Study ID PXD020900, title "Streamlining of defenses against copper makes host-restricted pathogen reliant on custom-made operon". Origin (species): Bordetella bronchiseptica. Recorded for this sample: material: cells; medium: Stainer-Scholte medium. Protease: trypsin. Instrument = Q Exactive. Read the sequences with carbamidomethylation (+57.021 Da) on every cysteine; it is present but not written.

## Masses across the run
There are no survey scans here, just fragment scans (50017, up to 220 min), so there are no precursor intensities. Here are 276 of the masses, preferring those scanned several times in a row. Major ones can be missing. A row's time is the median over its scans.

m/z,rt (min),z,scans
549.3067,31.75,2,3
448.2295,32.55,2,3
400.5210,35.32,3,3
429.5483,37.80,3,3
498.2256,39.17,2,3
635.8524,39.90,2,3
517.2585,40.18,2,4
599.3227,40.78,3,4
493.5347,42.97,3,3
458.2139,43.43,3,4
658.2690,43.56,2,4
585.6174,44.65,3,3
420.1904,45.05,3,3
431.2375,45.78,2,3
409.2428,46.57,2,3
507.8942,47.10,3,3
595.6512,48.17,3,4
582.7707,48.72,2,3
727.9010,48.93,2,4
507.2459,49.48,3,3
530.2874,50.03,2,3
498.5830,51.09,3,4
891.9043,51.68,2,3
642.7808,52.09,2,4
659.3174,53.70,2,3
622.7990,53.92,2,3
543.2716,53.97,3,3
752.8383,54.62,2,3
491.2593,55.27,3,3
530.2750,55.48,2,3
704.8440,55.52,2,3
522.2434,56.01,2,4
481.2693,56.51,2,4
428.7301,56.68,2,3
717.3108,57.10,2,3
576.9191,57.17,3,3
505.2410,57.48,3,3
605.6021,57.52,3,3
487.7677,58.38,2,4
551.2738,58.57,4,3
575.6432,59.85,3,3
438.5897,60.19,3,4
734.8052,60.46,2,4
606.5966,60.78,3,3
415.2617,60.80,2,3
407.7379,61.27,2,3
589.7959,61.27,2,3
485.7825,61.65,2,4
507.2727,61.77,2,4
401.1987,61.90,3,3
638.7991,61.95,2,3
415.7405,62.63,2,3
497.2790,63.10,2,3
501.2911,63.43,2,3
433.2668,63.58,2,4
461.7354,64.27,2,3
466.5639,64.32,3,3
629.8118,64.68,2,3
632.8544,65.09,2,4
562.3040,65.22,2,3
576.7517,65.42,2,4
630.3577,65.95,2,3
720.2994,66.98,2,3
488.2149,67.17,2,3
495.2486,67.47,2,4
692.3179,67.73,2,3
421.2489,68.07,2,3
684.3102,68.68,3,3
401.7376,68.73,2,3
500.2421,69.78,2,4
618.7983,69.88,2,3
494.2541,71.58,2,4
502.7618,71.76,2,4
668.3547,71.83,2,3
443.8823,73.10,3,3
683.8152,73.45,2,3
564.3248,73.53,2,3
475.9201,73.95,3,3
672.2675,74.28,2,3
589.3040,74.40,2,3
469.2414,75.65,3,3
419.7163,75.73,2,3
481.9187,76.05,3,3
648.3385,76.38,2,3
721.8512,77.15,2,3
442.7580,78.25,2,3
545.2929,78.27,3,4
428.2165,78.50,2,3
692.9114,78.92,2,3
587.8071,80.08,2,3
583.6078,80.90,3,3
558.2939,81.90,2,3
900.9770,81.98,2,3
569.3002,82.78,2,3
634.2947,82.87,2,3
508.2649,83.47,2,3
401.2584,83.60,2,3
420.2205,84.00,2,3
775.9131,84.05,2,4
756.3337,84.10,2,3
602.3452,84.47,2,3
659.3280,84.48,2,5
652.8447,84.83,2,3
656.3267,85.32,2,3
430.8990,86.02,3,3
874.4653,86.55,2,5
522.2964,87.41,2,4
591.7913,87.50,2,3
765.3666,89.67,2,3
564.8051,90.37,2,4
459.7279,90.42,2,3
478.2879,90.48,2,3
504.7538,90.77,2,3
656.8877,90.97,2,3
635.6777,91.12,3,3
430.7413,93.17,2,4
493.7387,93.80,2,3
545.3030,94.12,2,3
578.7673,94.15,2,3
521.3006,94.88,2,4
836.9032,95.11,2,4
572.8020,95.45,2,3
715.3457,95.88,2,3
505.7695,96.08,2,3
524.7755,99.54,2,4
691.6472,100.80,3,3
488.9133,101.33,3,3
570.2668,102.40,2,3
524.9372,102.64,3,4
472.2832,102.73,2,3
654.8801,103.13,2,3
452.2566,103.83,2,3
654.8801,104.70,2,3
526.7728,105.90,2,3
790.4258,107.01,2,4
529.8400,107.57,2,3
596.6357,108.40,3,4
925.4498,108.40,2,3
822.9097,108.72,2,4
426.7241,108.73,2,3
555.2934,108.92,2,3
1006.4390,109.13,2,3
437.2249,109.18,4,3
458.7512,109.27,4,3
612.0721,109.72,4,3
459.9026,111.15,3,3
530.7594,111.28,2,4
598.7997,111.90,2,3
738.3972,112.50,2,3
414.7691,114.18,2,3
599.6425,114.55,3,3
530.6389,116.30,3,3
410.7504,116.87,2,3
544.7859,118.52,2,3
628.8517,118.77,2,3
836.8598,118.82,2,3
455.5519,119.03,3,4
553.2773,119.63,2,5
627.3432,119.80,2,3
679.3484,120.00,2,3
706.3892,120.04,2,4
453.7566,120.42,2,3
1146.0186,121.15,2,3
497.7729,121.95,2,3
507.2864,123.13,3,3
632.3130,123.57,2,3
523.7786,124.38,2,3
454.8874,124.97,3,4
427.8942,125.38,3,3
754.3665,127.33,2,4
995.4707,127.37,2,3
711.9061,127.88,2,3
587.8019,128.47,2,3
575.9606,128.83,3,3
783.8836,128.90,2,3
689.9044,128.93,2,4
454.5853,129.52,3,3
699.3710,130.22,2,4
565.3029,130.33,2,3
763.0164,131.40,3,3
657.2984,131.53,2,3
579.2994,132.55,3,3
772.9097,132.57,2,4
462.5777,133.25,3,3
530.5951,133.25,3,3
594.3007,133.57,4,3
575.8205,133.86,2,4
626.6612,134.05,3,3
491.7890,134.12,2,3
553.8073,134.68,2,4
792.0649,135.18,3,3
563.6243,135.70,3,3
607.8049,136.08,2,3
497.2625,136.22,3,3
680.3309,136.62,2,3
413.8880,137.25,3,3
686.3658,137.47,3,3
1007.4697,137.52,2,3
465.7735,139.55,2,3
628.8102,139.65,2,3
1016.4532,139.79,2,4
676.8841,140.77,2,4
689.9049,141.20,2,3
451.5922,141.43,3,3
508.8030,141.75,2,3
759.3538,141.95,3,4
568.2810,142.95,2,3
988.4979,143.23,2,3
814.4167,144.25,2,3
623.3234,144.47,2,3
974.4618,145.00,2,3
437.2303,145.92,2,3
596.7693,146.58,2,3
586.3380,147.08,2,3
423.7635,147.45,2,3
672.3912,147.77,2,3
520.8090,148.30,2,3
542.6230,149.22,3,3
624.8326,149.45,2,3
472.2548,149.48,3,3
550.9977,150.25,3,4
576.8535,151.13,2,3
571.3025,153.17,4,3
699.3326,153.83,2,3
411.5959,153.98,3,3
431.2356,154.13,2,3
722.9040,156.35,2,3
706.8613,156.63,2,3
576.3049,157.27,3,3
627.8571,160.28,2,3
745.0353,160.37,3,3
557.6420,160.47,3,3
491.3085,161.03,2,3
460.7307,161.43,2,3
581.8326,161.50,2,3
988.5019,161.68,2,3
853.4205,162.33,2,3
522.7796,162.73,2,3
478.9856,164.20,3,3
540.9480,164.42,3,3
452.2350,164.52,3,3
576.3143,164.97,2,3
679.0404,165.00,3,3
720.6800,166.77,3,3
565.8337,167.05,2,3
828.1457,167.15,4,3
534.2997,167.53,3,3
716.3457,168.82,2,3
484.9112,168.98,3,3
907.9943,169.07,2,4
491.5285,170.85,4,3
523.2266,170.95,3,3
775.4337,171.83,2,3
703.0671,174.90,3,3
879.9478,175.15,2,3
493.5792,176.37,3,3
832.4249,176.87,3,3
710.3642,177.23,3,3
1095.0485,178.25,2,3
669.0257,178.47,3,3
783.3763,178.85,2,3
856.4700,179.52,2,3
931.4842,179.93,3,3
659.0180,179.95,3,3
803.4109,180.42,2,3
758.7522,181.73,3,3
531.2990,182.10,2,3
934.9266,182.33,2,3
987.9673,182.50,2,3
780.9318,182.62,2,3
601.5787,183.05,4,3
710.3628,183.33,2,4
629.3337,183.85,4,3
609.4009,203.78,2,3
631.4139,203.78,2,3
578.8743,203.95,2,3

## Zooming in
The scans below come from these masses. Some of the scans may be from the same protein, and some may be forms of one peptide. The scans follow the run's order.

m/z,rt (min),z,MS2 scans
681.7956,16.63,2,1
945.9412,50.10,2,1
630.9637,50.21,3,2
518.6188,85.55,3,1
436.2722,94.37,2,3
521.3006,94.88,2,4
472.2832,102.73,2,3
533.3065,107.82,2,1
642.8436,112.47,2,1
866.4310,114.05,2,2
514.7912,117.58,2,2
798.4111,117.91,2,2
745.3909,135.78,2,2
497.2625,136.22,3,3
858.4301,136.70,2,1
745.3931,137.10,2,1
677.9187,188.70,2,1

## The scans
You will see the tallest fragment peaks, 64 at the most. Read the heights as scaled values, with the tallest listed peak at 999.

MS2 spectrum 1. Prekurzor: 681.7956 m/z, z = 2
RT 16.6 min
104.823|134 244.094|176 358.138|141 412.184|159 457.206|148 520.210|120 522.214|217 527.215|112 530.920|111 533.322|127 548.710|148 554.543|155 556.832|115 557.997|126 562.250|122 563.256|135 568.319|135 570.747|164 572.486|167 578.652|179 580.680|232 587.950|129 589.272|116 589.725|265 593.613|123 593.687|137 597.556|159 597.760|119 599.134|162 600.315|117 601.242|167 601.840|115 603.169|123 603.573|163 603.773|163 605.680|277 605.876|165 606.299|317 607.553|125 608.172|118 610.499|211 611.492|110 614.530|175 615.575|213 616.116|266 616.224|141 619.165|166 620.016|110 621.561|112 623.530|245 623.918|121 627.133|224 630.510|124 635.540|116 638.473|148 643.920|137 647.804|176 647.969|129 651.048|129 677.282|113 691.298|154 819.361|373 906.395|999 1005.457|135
Candidates:
1. GGENVSGAEGESNR, probability 90%
Protein: Chaperone protein ClpB (clpB, Q7WHB6)
Ions assigned: b_3 = 244.094; b_4 = 358.138; b_5 = 457.206; b_6-NH3 = 527.215; y_6 = 691.298; y_8 = 819.361; y_9 = 906.395; y_10 = 1005.457

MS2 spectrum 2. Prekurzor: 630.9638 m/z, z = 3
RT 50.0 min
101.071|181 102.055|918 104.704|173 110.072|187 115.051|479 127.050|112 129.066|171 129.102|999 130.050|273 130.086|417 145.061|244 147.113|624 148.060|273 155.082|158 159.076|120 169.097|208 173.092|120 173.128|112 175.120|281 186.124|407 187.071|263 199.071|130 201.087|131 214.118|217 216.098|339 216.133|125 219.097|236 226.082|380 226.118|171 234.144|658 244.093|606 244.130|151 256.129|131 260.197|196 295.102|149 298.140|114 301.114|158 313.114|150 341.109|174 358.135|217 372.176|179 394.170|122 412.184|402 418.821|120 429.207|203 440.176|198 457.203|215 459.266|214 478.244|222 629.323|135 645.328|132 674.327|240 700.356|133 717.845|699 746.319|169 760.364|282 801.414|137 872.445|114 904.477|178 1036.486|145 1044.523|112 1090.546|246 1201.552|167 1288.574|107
Relative to scan 1, this peptide measures about 528.29 Da heavier. Recurring here: scan 1's b_3, b_4 and b_5.
Candidates:
1. GGENVSGAEGESNREALSK, probability 99%
Protein: Chaperone protein ClpB (clpB, Q7WHB6)
Ions assigned: immonium E = 102.055; b_2 = 115.051; y_1-H2O = 129.102; y_1-NH3 = 130.086; y_1 = 147.113; a_3 = 216.098; y_2-H2O = 216.133; b_3-H2O = 226.082; int VSG-H2O = 226.118; y_2 = 234.144; b_3 = 244.093; int VSG = 244.130; int GEN = 301.114; b_4-NH3 = 341.109; b_4 = 358.135; a_5 = 429.207; b_5-NH3 = 440.176; b_5 = 457.203; y_13²⁺ = 674.327; y_14²⁺ = 717.845; y_8 = 904.477; y_10 = 1090.546

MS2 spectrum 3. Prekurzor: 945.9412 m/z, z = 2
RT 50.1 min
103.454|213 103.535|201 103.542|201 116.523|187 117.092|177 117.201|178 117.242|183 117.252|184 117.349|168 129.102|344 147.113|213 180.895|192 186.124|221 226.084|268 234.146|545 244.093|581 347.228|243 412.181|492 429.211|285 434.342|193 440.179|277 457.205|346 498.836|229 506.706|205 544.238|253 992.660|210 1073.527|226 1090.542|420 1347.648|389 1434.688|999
The same neutral mass as scan 2, at another charge and at about the same time. Shared peaks include scan 2's b_3, b_5, y_1, y_2 and y_10.
Candidates:
1. GGENVSGAEGESNREALSK, probability 90%
Protein: Chaperone protein ClpB (clpB, Q7WHB6)
Ions assigned: y_1-H2O = 129.102; y_1 = 147.113; b_3-H2O = 226.084; y_2 = 234.146; b_3 = 244.093; y_3 = 347.228; a_5 = 429.211; b_5-NH3 = 440.179; b_5 = 457.205; b_6 = 544.238; y_10-NH3 = 1073.527; y_10 = 1090.542; y_13 = 1347.648; y_14 = 1434.688

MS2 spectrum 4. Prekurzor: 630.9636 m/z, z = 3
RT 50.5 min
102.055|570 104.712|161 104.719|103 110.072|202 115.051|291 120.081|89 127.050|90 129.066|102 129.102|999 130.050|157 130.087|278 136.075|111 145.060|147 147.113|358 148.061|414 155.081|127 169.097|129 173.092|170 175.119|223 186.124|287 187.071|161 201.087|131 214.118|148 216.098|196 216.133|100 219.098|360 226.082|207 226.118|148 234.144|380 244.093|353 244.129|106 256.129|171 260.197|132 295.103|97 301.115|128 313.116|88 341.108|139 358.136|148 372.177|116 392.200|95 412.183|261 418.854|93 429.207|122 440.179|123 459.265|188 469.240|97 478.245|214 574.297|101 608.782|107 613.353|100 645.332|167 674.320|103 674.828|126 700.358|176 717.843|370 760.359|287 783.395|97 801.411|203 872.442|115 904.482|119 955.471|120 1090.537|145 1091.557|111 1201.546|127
Same precursor as scan 2. The peaks in common include that scan's b_3, b_4, y_1, y_2, y_8, y_10, y_13²⁺ and y_14²⁺.
Candidates:
1. GGENVSGAEGESNREALSK, probability 99%
Protein: Chaperone protein ClpB (clpB, Q7WHB6)
Ions assigned: immonium E = 102.055; b_2 = 115.051; y_1-H2O = 129.102; y_1-NH3 = 130.087; y_1 = 147.113; a_3 = 216.098; y_2-H2O = 216.133; b_3-H2O = 226.082; int VSG-H2O = 226.118; y_2 = 234.144; b_3 = 244.093; int VSG = 244.129; int GEN = 301.115; b_4-NH3 = 341.108; b_4 = 358.136; b_5-NH3 = 440.179; y_13²⁺ = 674.320; y_13²⁺ iso1 = 674.828; y_14²⁺ = 717.843; y_8 = 904.482; y_10 = 1090.537

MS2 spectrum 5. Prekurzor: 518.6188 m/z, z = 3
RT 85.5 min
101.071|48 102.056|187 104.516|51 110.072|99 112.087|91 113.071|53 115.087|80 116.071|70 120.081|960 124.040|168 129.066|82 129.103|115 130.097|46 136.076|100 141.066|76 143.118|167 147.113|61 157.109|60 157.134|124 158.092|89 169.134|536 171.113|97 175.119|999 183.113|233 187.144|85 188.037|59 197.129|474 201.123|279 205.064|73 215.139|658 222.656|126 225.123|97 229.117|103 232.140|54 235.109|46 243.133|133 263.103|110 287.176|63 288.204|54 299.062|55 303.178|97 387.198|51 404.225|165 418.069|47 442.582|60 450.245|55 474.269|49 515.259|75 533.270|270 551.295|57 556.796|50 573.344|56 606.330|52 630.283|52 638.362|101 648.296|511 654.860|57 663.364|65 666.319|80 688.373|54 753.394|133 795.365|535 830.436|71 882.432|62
Candidates:
1. LDPVIGRDDEIRR, probability 90%
Protein: Chaperone protein ClpB (clpB, Q7WHB6)
Ions assigned: immonium E = 102.056; immonium R-NH3 = 112.087; y_1-H2O = 157.109; y_1-NH3 = 158.092; y_1 = 175.119; a_2 = 201.123; y_3²⁺ = 222.656; b_2 = 229.117; y_4²⁺ = 287.176; y_11³⁺ = 442.582; y_9-NH3²⁺ = 556.796; y_4 = 573.344; y_10-NH3²⁺ = 606.330; int PVIGRD = 638.362; y_11-NH3²⁺ = 654.860; y_11²⁺ = 663.364; y_5 = 688.373

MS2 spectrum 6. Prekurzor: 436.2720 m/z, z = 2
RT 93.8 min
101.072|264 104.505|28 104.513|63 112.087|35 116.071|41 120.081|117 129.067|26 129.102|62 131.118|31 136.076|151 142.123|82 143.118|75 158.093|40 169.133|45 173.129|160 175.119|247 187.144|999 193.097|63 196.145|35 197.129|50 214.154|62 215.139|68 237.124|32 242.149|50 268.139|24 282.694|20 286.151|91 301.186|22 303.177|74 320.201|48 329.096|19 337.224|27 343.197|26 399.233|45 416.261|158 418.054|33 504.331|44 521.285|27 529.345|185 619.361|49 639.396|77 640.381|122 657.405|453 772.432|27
Candidates:
1. TIQILQR, probability 99%
Protein: Chaperone protein ClpB (clpB, Q7WHB6)
Ions assigned: immonium Q = 101.072; immonium R-NH3 = 112.087; y_1-NH3 = 158.093; y_1 = 175.119; a_2 = 187.144; b_2-H2O = 197.129; int IQ-CO = 214.154; b_2 = 215.139; int IQ = 242.149; y_2-NH3 = 286.151; y_2 = 303.177; b_3 = 343.197; y_3-NH3 = 399.233; y_3 = 416.261; y_4 = 529.345; y_5-NH3 = 640.381; y_5 = 657.405

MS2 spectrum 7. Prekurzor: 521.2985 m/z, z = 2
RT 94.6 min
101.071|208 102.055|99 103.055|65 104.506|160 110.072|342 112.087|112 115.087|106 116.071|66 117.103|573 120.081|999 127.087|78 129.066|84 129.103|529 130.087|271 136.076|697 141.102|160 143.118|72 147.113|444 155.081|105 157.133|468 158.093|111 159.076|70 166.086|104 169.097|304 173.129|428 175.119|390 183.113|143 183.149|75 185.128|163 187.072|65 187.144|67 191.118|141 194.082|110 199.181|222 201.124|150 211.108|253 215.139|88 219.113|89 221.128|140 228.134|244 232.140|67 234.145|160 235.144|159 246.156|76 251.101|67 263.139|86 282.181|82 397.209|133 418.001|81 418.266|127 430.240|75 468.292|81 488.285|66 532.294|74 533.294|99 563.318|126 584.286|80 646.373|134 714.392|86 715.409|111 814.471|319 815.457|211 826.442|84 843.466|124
Candidates:
1. VQPAIDSALK, probability 99%
Protein: Chaperone protein ClpB (clpB, Q7WHB6)
Ions assigned: immonium Q = 101.071; y_1-H2O = 129.103; y_1-NH3 = 130.087; y_1 = 147.113; b_2-NH3 = 211.108; b_2 = 228.134; y_4 = 418.266; y_5 = 533.294; y_6 = 646.373; y_8 = 814.471

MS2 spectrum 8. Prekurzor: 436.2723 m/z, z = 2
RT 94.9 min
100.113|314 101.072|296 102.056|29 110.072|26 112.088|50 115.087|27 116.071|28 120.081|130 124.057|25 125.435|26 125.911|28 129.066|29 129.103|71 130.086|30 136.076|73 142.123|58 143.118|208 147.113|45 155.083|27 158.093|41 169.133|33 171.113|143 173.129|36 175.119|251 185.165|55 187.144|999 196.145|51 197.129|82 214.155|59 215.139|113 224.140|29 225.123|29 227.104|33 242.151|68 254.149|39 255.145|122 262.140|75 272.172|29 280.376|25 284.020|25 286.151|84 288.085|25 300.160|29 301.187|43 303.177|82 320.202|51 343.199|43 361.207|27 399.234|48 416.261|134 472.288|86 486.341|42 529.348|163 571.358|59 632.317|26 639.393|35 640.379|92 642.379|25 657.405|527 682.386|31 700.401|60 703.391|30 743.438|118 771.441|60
Same precursor as scan 6. The peaks in common include scan 6's b_2, b_3, y_1, y_2, y_3, y_4 and y_5.
Candidates:
1. TIQILQR, probability 99%
Protein: Chaperone protein ClpB (clpB, Q7WHB6)
Ions assigned: immonium Q = 101.072; immonium R-NH3 = 112.088; y_1-NH3 = 158.093; y_1 = 175.119; a_2 = 187.144; b_2-H2O = 197.129; int IQ-CO = 214.155; b_2 = 215.139; int IQ = 242.151; y_2-NH3 = 286.151; y_2 = 303.177; b_3 = 343.199; y_3-NH3 = 399.234; y_3 = 416.261; y_4 = 529.348; y_5-NH3 = 640.379; y_5 = 657.405

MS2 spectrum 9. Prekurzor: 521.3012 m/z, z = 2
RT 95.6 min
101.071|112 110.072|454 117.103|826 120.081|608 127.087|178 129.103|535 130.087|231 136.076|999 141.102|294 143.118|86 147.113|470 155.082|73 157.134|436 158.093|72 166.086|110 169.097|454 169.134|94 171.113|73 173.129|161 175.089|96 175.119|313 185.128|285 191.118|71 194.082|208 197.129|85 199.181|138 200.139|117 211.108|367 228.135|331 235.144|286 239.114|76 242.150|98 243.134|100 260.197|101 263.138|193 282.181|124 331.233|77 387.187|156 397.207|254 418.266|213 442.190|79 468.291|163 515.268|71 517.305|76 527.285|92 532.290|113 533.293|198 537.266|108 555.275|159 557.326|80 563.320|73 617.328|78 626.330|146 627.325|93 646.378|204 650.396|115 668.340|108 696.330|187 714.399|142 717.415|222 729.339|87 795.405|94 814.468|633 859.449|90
The same precursor as scan 7. Recurring here: scan 7's b_2, y_1, y_4, y_5, y_6 and y_8.
Candidates:
1. VQPAIDSALK, probability 99%
Protein: Chaperone protein ClpB (clpB, Q7WHB6)
Ions assigned: immonium Q = 101.071; y_1-H2O = 129.103; y_1-NH3 = 130.087; y_1 = 147.113; a_2 = 200.139; b_2-NH3 = 211.108; b_2 = 228.135; y_2 = 260.197; int PAI = 282.181; y_3 = 331.233; int AIDS = 387.187; int PAID = 397.207; y_4 = 418.266; y_5 = 533.293; int PAIDSA = 555.275; y_6 = 646.378; y_7 = 717.415; y_8 = 814.468

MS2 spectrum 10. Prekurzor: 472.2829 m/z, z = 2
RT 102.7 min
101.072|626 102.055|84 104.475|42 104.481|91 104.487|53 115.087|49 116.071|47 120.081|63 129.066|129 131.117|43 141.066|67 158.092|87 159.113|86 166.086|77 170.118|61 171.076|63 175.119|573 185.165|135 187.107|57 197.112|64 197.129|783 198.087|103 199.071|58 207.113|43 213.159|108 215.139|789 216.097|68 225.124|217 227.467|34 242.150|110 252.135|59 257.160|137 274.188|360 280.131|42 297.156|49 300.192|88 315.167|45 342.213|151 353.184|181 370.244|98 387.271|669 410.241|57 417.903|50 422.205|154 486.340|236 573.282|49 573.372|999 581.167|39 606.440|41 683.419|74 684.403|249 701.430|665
Candidates:
1. ELQSVLVR, probability 99%
Protein: Chaperone protein ClpB (clpB, Q7WHB6)
Ions assigned: immonium Q = 101.072; a_1 = 102.055; y_1-NH3 = 158.092; int SV-CO = 159.113; y_1 = 175.119; int VL-CO = 185.165; int SV = 187.107; int QS-H2O = 198.087; int VL = 213.159; a_2 = 215.139; int QS = 216.097; b_2-H2O = 225.124; int LQ = 242.150; y_2-NH3 = 257.160; y_2 = 274.188; int QSV-H2O = 297.156; int SVL = 300.192; int QSV = 315.167; y_6-H2O²⁺ = 342.213; b_3-H2O = 353.184; y_3-NH3 = 370.244; y_3 = 387.271; y_4 = 486.340; y_5 = 573.372; y_6-H2O = 683.419; y_6-NH3 = 684.403; y_6 = 701.430

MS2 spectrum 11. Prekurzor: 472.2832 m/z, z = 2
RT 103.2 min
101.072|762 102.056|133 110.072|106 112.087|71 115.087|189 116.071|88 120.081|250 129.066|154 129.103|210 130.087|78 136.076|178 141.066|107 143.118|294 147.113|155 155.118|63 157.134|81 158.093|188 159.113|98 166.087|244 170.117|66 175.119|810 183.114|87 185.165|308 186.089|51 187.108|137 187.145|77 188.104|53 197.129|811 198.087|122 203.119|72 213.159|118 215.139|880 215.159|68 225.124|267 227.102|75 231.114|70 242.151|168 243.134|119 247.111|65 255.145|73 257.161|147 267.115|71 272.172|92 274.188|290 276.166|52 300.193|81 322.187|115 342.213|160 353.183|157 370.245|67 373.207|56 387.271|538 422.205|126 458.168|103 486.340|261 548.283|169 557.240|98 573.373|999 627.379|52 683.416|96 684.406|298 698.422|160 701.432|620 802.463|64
The same precursor as scan 10. Recurring here: that scan's y_1, y_2, y_3, y_4, y_5 and y_6.
Candidates:
1. ELQSVLVR, probability 99%
Protein: Chaperone protein ClpB (clpB, Q7WHB6)
Ions assigned: immonium Q = 101.072; a_1 = 102.056; immonium R-NH3 = 112.087; y_1-NH3 = 158.093; int SV-CO = 159.113; y_1 = 175.119; int VL-CO = 185.165; int SV = 187.108; int VL = 213.159; a_2 = 215.139; b_2-H2O = 225.124; int LQ = 242.151; b_2 = 243.134; y_2-NH3 = 257.161; y_2 = 274.188; int SVL = 300.193; y_6-H2O²⁺ = 342.213; b_3-H2O = 353.183; y_3-NH3 = 370.245; y_3 = 387.271; y_4 = 486.340; y_5 = 573.373; y_6-H2O = 683.416; y_6-NH3 = 684.406; y_6 = 701.432

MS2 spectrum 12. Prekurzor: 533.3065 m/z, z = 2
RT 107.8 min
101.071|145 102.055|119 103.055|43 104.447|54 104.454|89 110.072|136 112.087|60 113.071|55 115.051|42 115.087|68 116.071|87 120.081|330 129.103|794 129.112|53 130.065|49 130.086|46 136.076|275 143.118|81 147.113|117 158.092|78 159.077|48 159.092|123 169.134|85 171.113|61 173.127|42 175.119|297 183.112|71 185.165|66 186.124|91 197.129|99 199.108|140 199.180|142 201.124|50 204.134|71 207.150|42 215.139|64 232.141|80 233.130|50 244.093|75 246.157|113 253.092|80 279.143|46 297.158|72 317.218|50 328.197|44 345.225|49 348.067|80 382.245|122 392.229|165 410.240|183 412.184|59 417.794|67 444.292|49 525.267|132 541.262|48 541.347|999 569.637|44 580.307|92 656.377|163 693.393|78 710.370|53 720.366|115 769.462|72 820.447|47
Candidates:
1. (pyro)-QGKLDPVIGR, probability 99%
Protein: Chaperone protein ClpB (clpB, Q7WHB6)
Ions assigned: immonium Q = 101.071; immonium R-NH3 = 112.087; immonium R = 129.112; y_1-NH3 = 158.092; y_1 = 175.119; y_2 = 232.141; b_3-H2O = 279.143; b_3 = 297.158; y_3-NH3 = 328.197; y_3 = 345.225; a_4 = 382.245; b_4-H2O = 392.229; b_4 = 410.240; y_4 = 444.292; b_5 = 525.267; y_5 = 541.347; y_6 = 656.377; y_7 = 769.462

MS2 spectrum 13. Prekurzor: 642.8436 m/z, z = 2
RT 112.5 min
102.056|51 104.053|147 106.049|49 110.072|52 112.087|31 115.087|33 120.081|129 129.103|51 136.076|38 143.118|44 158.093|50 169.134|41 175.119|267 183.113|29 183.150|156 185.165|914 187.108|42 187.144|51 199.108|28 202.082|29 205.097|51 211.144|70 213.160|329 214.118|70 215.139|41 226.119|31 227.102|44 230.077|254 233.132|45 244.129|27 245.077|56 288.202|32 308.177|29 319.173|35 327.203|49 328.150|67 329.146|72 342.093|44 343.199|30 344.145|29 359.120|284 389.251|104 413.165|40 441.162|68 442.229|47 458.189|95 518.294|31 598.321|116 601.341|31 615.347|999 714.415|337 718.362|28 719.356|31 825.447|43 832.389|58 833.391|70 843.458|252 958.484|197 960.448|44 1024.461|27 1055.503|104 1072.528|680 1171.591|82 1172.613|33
Candidates:
1. IVNDEVPETLR, probability 99%
Protein: Chaperone protein ClpB (clpB, Q7WHB6)
Ions assigned: immonium E = 102.056; immonium R-NH3 = 112.087; y_1-NH3 = 158.093; y_1 = 175.119; a_2 = 185.165; int TL-CO = 187.144; int PE-CO = 199.108; int ND-CO = 202.082; b_2 = 213.160; int VN = 214.118; int TL = 215.139; int PE = 227.102; int ND = 230.077; int DE = 245.077; y_2 = 288.202; y_5²⁺ = 308.177; b_3 = 327.203; int PET = 328.150; int VND = 329.146; int DEV = 344.145; int NDE = 359.120; y_3 = 389.251; b_4 = 442.229; int VNDE = 458.189; y_4 = 518.294; y_5-NH3 = 598.321; y_5 = 615.347; y_6 = 714.415; y_7-H2O = 825.447; y_7 = 843.458; y_8 = 958.484; y_9-NH3 = 1055.503; y_9 = 1072.528; y_10 = 1171.591

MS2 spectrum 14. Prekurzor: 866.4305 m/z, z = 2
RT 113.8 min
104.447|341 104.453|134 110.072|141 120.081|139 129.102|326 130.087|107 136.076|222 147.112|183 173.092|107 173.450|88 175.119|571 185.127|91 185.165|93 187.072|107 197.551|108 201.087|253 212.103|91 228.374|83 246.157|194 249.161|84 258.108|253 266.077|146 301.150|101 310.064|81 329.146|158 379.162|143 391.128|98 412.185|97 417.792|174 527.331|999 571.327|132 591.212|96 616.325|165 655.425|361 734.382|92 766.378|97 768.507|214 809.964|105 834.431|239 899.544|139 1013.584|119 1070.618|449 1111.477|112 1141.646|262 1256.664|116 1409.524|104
Candidates:
1. AEGAM(ox)DAGNMLKPALAR, probability 99%
Protein: Chaperone protein ClpB (clpB, Q7WHB6)
Ions assigned: a_2 = 173.092; y_1 = 175.119; int AL = 185.127; int EG = 187.072; b_2 = 201.087; y_2 = 246.157; b_3 = 258.108; a_4 = 301.150; b_4 = 329.146; int GAM(ox)D = 391.128; b_5-CH4SO = 412.185; y_5 = 527.331; y_11²⁺ = 571.327; b_6 = 591.212; y_6 = 655.425; y_15²⁺ = 766.378; y_7 = 768.507; parent-CH4SO²⁺ = 834.431; y_8 = 899.544; y_9 = 1013.584; y_10 = 1070.618; y_11 = 1141.646; y_12 = 1256.664

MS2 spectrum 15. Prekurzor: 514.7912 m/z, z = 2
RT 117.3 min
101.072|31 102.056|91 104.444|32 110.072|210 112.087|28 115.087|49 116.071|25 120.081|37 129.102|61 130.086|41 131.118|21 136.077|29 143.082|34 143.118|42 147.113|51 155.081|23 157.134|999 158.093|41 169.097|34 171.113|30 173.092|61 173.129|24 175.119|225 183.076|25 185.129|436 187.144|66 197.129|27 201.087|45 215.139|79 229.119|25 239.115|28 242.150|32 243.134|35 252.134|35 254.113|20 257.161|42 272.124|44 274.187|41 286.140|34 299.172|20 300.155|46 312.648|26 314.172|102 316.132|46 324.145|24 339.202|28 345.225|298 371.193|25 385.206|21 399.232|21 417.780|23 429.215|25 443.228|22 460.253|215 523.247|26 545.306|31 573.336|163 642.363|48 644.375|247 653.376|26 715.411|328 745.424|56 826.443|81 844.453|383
Candidates:
1. ALEAAIDAVR, probability 99%
Protein: Chaperone protein ClpB (clpB, Q7WHB6)
Ions assigned: immonium E = 102.056; immonium R-NH3 = 112.087; int AA-CO = 115.087; int AA = 143.082; int AV-CO = 143.118; a_2 = 157.134; y_1-NH3 = 158.093; int AV = 171.113; int EA-CO = 173.092; y_1 = 175.119; int EA-H2O = 183.076; b_2 = 185.129; int EA = 201.087; int LE-CO = 215.139; int ID = 229.119; int LE = 243.134; int EAA-H2O = 254.113; y_2-NH3 = 257.161; int EAA = 272.124; y_2 = 274.187; int DAV = 286.140; int AID = 300.155; b_3 = 314.172; y_3 = 345.225; int AAID = 371.193; b_4 = 385.206; y_4-NH3 = 443.228; y_4 = 460.253; y_5 = 573.336; y_6 = 644.375; y_7 = 715.411; y_8-H2O = 826.443; y_8 = 844.453

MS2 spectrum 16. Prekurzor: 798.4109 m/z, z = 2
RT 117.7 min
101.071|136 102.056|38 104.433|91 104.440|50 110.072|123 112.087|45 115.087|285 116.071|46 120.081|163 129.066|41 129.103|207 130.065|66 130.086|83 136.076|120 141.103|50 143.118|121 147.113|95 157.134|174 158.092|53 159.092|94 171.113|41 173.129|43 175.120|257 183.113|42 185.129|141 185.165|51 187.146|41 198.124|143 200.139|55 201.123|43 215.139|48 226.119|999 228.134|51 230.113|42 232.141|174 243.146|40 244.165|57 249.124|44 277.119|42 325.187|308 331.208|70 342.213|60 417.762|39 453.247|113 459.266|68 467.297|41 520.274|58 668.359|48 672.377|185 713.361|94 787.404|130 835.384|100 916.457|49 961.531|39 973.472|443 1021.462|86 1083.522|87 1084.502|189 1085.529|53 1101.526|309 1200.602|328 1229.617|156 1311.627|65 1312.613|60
Candidates:
1. GLPQVQGEDNVQVGR, probability 99%
Protein: Chaperone protein ClpB (clpB, Q7WHB6)
Ions assigned: immonium Q = 101.071; immonium E = 102.056; immonium R-NH3 = 112.087; a_2 = 143.118; y_1-NH3 = 158.092; b_2 = 171.113; y_1 = 175.120; y_2 = 232.141; int PQV = 325.187; y_3 = 331.208; int PQVQ = 453.247; y_4 = 459.266; y_6 = 672.377; y_13²⁺ = 713.361; y_7 = 787.404; y_8 = 916.457; y_9 = 973.472; b_10-NH3 = 1021.462; y_10-H2O = 1083.522; y_10-NH3 = 1084.502; y_10 = 1101.526; y_11 = 1200.602; y_12-NH3 = 1311.627

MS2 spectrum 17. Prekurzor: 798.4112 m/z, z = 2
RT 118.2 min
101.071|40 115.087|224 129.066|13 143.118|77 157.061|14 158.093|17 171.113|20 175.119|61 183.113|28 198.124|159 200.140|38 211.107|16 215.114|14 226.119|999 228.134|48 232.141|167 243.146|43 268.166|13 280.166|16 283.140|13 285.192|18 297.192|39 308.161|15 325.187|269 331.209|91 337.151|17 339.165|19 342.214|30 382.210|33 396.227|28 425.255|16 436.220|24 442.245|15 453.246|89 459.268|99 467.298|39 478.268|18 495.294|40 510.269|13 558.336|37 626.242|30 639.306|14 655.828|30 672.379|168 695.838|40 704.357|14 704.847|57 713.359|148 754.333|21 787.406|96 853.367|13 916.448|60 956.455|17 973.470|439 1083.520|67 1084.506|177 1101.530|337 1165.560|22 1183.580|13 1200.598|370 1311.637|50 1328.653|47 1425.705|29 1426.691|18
Same precursor as scan 16. Recurring here: that scan's y_4, y_6, y_7, y_8, y_9, y_10, y_11 and y_13²⁺.
Candidates:
1. GLPQVQGEDNVQVGR, probability 99%
Protein: Chaperone protein ClpB (clpB, Q7WHB6)
Ions assigned: immonium Q = 101.071; a_2 = 143.118; y_1-NH3 = 158.093; b_2 = 171.113; y_1 = 175.119; int PQ-CO = 198.124; int QV-CO = 200.140; y_2-NH3 = 215.114; int PQ = 226.119; int QV = 228.134; y_2 = 232.141; b_3 = 268.166; int PQV = 325.187; y_3 = 331.209; b_4 = 396.227; y_4-NH3 = 442.245; int PQVQ = 453.246; y_4 = 459.268; a_5 = 467.298; b_5-NH3 = 478.268; b_5 = 495.294; int PQVQG = 510.269; y_5 = 558.336; int PQVQGE = 639.306; y_12-H2O²⁺ = 655.828; y_6 = 672.379; y_13-H2O²⁺ = 704.357; y_13-NH3²⁺ = 704.847; y_13²⁺ = 713.359; y_7 = 787.406; y_8 = 916.448; y_9 = 973.470; y_10-H2O = 1083.520; y_10-NH3 = 1084.506; y_10 = 1101.530; y_11-NH3 = 1183.580; y_11 = 1200.598; y_12-NH3 = 1311.637; y_12 = 1328.653; y_13 = 1425.705

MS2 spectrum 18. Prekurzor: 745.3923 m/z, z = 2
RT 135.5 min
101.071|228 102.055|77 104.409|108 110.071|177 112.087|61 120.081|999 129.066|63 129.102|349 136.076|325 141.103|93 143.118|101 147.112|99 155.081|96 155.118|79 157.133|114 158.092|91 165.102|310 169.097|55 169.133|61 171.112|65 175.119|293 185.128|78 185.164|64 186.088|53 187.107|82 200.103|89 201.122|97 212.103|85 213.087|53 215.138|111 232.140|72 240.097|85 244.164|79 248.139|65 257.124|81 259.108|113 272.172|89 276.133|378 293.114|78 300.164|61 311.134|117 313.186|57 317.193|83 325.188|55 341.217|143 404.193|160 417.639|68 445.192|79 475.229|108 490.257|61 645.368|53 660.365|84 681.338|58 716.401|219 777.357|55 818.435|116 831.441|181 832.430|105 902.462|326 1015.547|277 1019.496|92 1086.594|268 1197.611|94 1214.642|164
Candidates:
1. FQQALADAQSLAAR, probability 99%
Protein: Chaperone protein ClpB (clpB, Q7WHB6)
Ions assigned: immonium Q = 101.071; immonium R-NH3 = 112.087; immonium F = 120.081; int AL-CO = 157.133; y_1-NH3 = 158.092; y_1 = 175.119; int AL = 185.128; int QA = 200.103; int SL = 201.122; a_2 = 248.139; int QQ = 257.124; b_2-NH3 = 259.108; b_2 = 276.133; y_3-NH3 = 300.164; int QAL = 313.186; y_3 = 317.193; b_3 = 404.193; b_4 = 475.229; y_6 = 645.368; y_7 = 716.401; y_8 = 831.441; y_9 = 902.462; y_10 = 1015.547; y_11 = 1086.594; y_12-NH3 = 1197.611; y_12 = 1214.642

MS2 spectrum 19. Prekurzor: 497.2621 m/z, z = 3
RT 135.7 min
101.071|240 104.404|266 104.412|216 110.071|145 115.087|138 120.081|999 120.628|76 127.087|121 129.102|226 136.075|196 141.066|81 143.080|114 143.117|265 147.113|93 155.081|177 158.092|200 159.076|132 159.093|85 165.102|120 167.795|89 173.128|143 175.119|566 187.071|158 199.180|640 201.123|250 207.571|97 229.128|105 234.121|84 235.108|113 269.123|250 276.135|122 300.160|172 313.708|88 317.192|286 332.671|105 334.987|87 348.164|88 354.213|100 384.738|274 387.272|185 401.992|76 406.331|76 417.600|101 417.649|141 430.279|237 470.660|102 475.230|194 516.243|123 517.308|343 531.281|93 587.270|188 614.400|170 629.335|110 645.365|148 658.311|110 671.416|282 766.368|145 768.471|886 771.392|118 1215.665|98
The same neutral mass as scan 18, in a different charge state and at about the same time. The peaks in common include scan 18's b_2, b_4, y_1, y_3 and y_6.
Candidates:
1. FQQALADAQSLAAR, probability 99%
Protein: Chaperone protein ClpB (clpB, Q7WHB6)
Ions assigned: immonium Q = 101.071; immonium F = 120.081; y_1-NH3 = 158.092; y_1 = 175.119; y_2-NH3 = 229.128; b_2 = 276.135; y_3 = 317.192; y_4 = 430.279; b_4 = 475.230; y_5 = 517.308; y_6 = 645.365

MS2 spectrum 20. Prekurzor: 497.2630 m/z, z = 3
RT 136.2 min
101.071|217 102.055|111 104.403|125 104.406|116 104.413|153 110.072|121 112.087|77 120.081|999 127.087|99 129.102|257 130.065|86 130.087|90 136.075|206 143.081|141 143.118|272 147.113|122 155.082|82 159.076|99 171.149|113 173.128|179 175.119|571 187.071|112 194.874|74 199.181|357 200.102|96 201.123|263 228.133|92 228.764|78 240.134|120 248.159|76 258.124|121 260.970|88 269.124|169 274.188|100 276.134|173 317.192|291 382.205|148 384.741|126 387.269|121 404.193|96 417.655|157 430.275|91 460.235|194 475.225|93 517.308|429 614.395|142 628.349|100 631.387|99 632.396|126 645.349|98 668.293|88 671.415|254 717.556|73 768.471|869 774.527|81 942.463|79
Same precursor as scan 19. Shared peaks include that scan's b_2, b_4, y_1, y_3, y_4 and y_5.
Candidates:
1. FQQALADAQSLAAR, probability 99%
Protein: Chaperone protein ClpB (clpB, Q7WHB6)
Ions assigned: immonium Q = 101.071; immonium R-NH3 = 112.087; immonium F = 120.081; y_1 = 175.119; b_2-H2O = 258.124; b_2 = 276.134; y_3 = 317.192; b_3 = 404.193; y_4 = 430.275; b_4 = 475.225; y_5 = 517.308; y_6-NH3 = 628.349

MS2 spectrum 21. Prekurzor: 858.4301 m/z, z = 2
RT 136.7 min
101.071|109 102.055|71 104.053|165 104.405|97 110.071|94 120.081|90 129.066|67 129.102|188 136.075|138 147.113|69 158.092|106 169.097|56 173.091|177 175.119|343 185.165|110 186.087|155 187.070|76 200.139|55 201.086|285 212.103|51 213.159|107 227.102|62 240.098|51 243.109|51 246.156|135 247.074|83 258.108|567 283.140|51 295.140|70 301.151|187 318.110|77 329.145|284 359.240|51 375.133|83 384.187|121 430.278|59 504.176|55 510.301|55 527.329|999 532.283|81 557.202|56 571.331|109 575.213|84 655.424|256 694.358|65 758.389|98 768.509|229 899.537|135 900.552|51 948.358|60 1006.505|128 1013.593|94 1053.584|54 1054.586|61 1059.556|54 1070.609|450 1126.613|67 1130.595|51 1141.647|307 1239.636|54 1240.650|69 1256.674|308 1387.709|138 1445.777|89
Against scan 14, the neutral mass is about 16.00 Da lighter. Shared peaks include scan 14's y_5, y_6, y_7, y_9, y_10, y_11, y_11²⁺ and y_12. Shifted by that mass, divided by the ion's charge: scan 14's b_6 to 575.213, y_15²⁺ to 758.389.
Candidates:
1. AEGAMDAGNMLKPALAR, probability 99%
Protein: Chaperone protein ClpB (clpB, Q7WHB6)
Ions assigned: int GA-CO = 101.071; immonium E = 102.055; immonium M = 104.053; int GA = 129.066; y_1-NH3 = 158.092; int PA = 169.097; a_2 = 173.091; y_1 = 175.119; int EG = 187.070; b_2 = 201.086; b_3-H2O = 240.098; int AGN = 243.109; y_2 = 246.156; int MD = 247.074; b_3 = 258.108; a_4 = 301.151; int AMD = 318.110; b_4 = 329.145; y_3 = 359.240; int GAMD = 375.133; y_4 = 430.278; y_5-NH3 = 510.301; y_5 = 527.329; b_6-H2O = 557.202; y_11²⁺ = 571.331; b_6 = 575.213; y_6 = 655.424; y_13²⁺ = 694.358; y_15²⁺ = 758.389; y_7 = 768.509; b_10 = 948.358; y_9 = 1013.593; y_10-NH3 = 1053.584; y_10-NH3 iso1 = 1054.586; y_10 = 1070.609; y_11 = 1141.647; y_12-NH3 = 1239.636; y_12-NH3 iso1 = 1240.650; y_12 = 1256.674; y_13 = 1387.709

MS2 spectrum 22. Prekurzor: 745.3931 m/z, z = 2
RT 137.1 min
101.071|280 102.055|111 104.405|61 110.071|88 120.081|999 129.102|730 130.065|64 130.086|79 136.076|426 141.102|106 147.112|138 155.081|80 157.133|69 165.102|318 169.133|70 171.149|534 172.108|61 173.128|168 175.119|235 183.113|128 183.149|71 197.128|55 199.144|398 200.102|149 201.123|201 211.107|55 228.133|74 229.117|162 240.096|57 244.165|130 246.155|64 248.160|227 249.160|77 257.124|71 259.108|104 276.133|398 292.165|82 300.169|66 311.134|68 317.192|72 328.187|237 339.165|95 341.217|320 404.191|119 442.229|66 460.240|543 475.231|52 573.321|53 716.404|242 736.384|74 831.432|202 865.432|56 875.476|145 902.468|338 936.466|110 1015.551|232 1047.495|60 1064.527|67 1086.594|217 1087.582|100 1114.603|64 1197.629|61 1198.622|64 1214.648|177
Same precursor as scan 18, but 2 min later. Recurring here: that scan's y_1, y_3, y_7, y_8, y_9, y_10, y_11 and y_12.
Candidates:
1. FQQALADAQSLAAR, probability 99%
Protein: Chaperone protein ClpB (clpB, Q7WHB6)
Ions assigned: immonium Q = 101.071; immonium F = 120.081; y_1 = 175.119; y_2 = 246.155; b_2-NH3 = 259.108; b_2 = 276.133; y_3-NH3 = 300.169; y_3 = 317.192; b_3 = 404.191; b_4 = 475.231; y_7 = 716.404; parent-H2O²⁺ = 736.384; y_8 = 831.432; y_9 = 902.468; y_10 = 1015.551; y_11 = 1086.594; y_12-NH3 = 1197.629; y_12 = 1214.648
Probably co-isolated: VVEVQAEYLPDTK [z=2] - y_1 = 147.112; b_2 = 199.144; y_2 = 248.160; b_3 = 328.187; y_4 = 460.240; y_5 = 573.321; y_7 = 865.432; y_8 = 936.466; y_9 = 1064.527

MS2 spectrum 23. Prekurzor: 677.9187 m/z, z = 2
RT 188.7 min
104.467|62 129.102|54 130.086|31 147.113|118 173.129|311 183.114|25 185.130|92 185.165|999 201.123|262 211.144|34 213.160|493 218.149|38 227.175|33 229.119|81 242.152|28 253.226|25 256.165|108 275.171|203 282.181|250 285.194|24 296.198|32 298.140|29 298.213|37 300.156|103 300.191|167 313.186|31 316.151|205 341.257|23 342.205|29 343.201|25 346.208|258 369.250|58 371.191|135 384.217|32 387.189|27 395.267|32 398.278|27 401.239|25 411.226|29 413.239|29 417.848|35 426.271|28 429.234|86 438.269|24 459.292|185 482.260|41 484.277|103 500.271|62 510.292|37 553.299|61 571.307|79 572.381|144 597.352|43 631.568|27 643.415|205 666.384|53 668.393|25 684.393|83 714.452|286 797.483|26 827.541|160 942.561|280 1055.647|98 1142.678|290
Candidates:
1. VLSLDLAALLAGAK, probability 99%
Protein: Chaperone protein ClpB (clpB, Q7WHB6)
Ions assigned: y_1-H2O = 129.102; y_1-NH3 = 130.086; y_1 = 147.113; int LA = 185.130; a_2 = 185.165; y_2-NH3 = 201.123; b_2 = 213.160; y_2 = 218.149; int LL = 227.175; int LD = 229.119; int LAG = 242.152; int LAA = 256.165; y_3 = 275.171; b_3-H2O = 282.181; int SLD-H2O = 298.140; int ALL = 298.213; int DLA = 300.156; b_3 = 300.191; int LAGA = 313.186; int SLD = 316.151; int LDL = 342.205; y_4 = 346.208; int LAAL = 369.250; int DLAA = 371.191; b_4-H2O = 395.267; int LDLA = 413.239; int LSLD = 429.234; y_5 = 459.292; b_5-H2O = 510.292; y_6 = 572.381; y_7 = 643.415; y_8 = 714.452; y_9 = 827.541; y_10 = 942.561; y_11 = 1055.647; y_12 = 1142.678

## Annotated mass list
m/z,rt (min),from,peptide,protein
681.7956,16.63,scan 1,GGENVSGAEGESNR,clpB
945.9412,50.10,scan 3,GGENVSGAEGESNREALSK,clpB
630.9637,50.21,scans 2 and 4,GGENVSGAEGESNREALSK,clpB
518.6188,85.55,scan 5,LDPVIGRDDEIRR,clpB
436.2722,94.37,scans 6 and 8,TIQILQR,clpB
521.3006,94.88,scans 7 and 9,VQPAIDSALK,clpB
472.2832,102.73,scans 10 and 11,ELQSVLVR,clpB
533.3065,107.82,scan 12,(pyro)-QGKLDPVIGR,clpB
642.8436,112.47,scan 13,IVNDEVPETLR,clpB
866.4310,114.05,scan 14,AEGAM(ox)DAGNMLKPALAR,clpB
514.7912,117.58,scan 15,ALEAAIDAVR,clpB
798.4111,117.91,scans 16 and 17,GLPQVQGEDNVQVGR,clpB
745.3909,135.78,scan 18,FQQALADAQSLAAR,clpB
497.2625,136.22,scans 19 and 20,FQQALADAQSLAAR,clpB
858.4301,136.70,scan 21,AEGAMDAGNMLKPALAR,clpB
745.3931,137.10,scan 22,FQQALADAQSLAAR,clpB
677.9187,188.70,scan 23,VLSLDLAALLAGAK,clpB

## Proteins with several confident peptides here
- Scans 1, 2, 3, 4, 5, 6, 7, 8, 9, 10, 11, 12, 13, 14, 15, 16, 17, 18, 19, 20, 21, 22 and 23: 13 peptides of Chaperone protein ClpB (clpB, Q7WHB6). These scans cover residues 10-23, 60-92, 134-162, 173-195, 222-232, 236-249 and 288-304 of its 865 residues.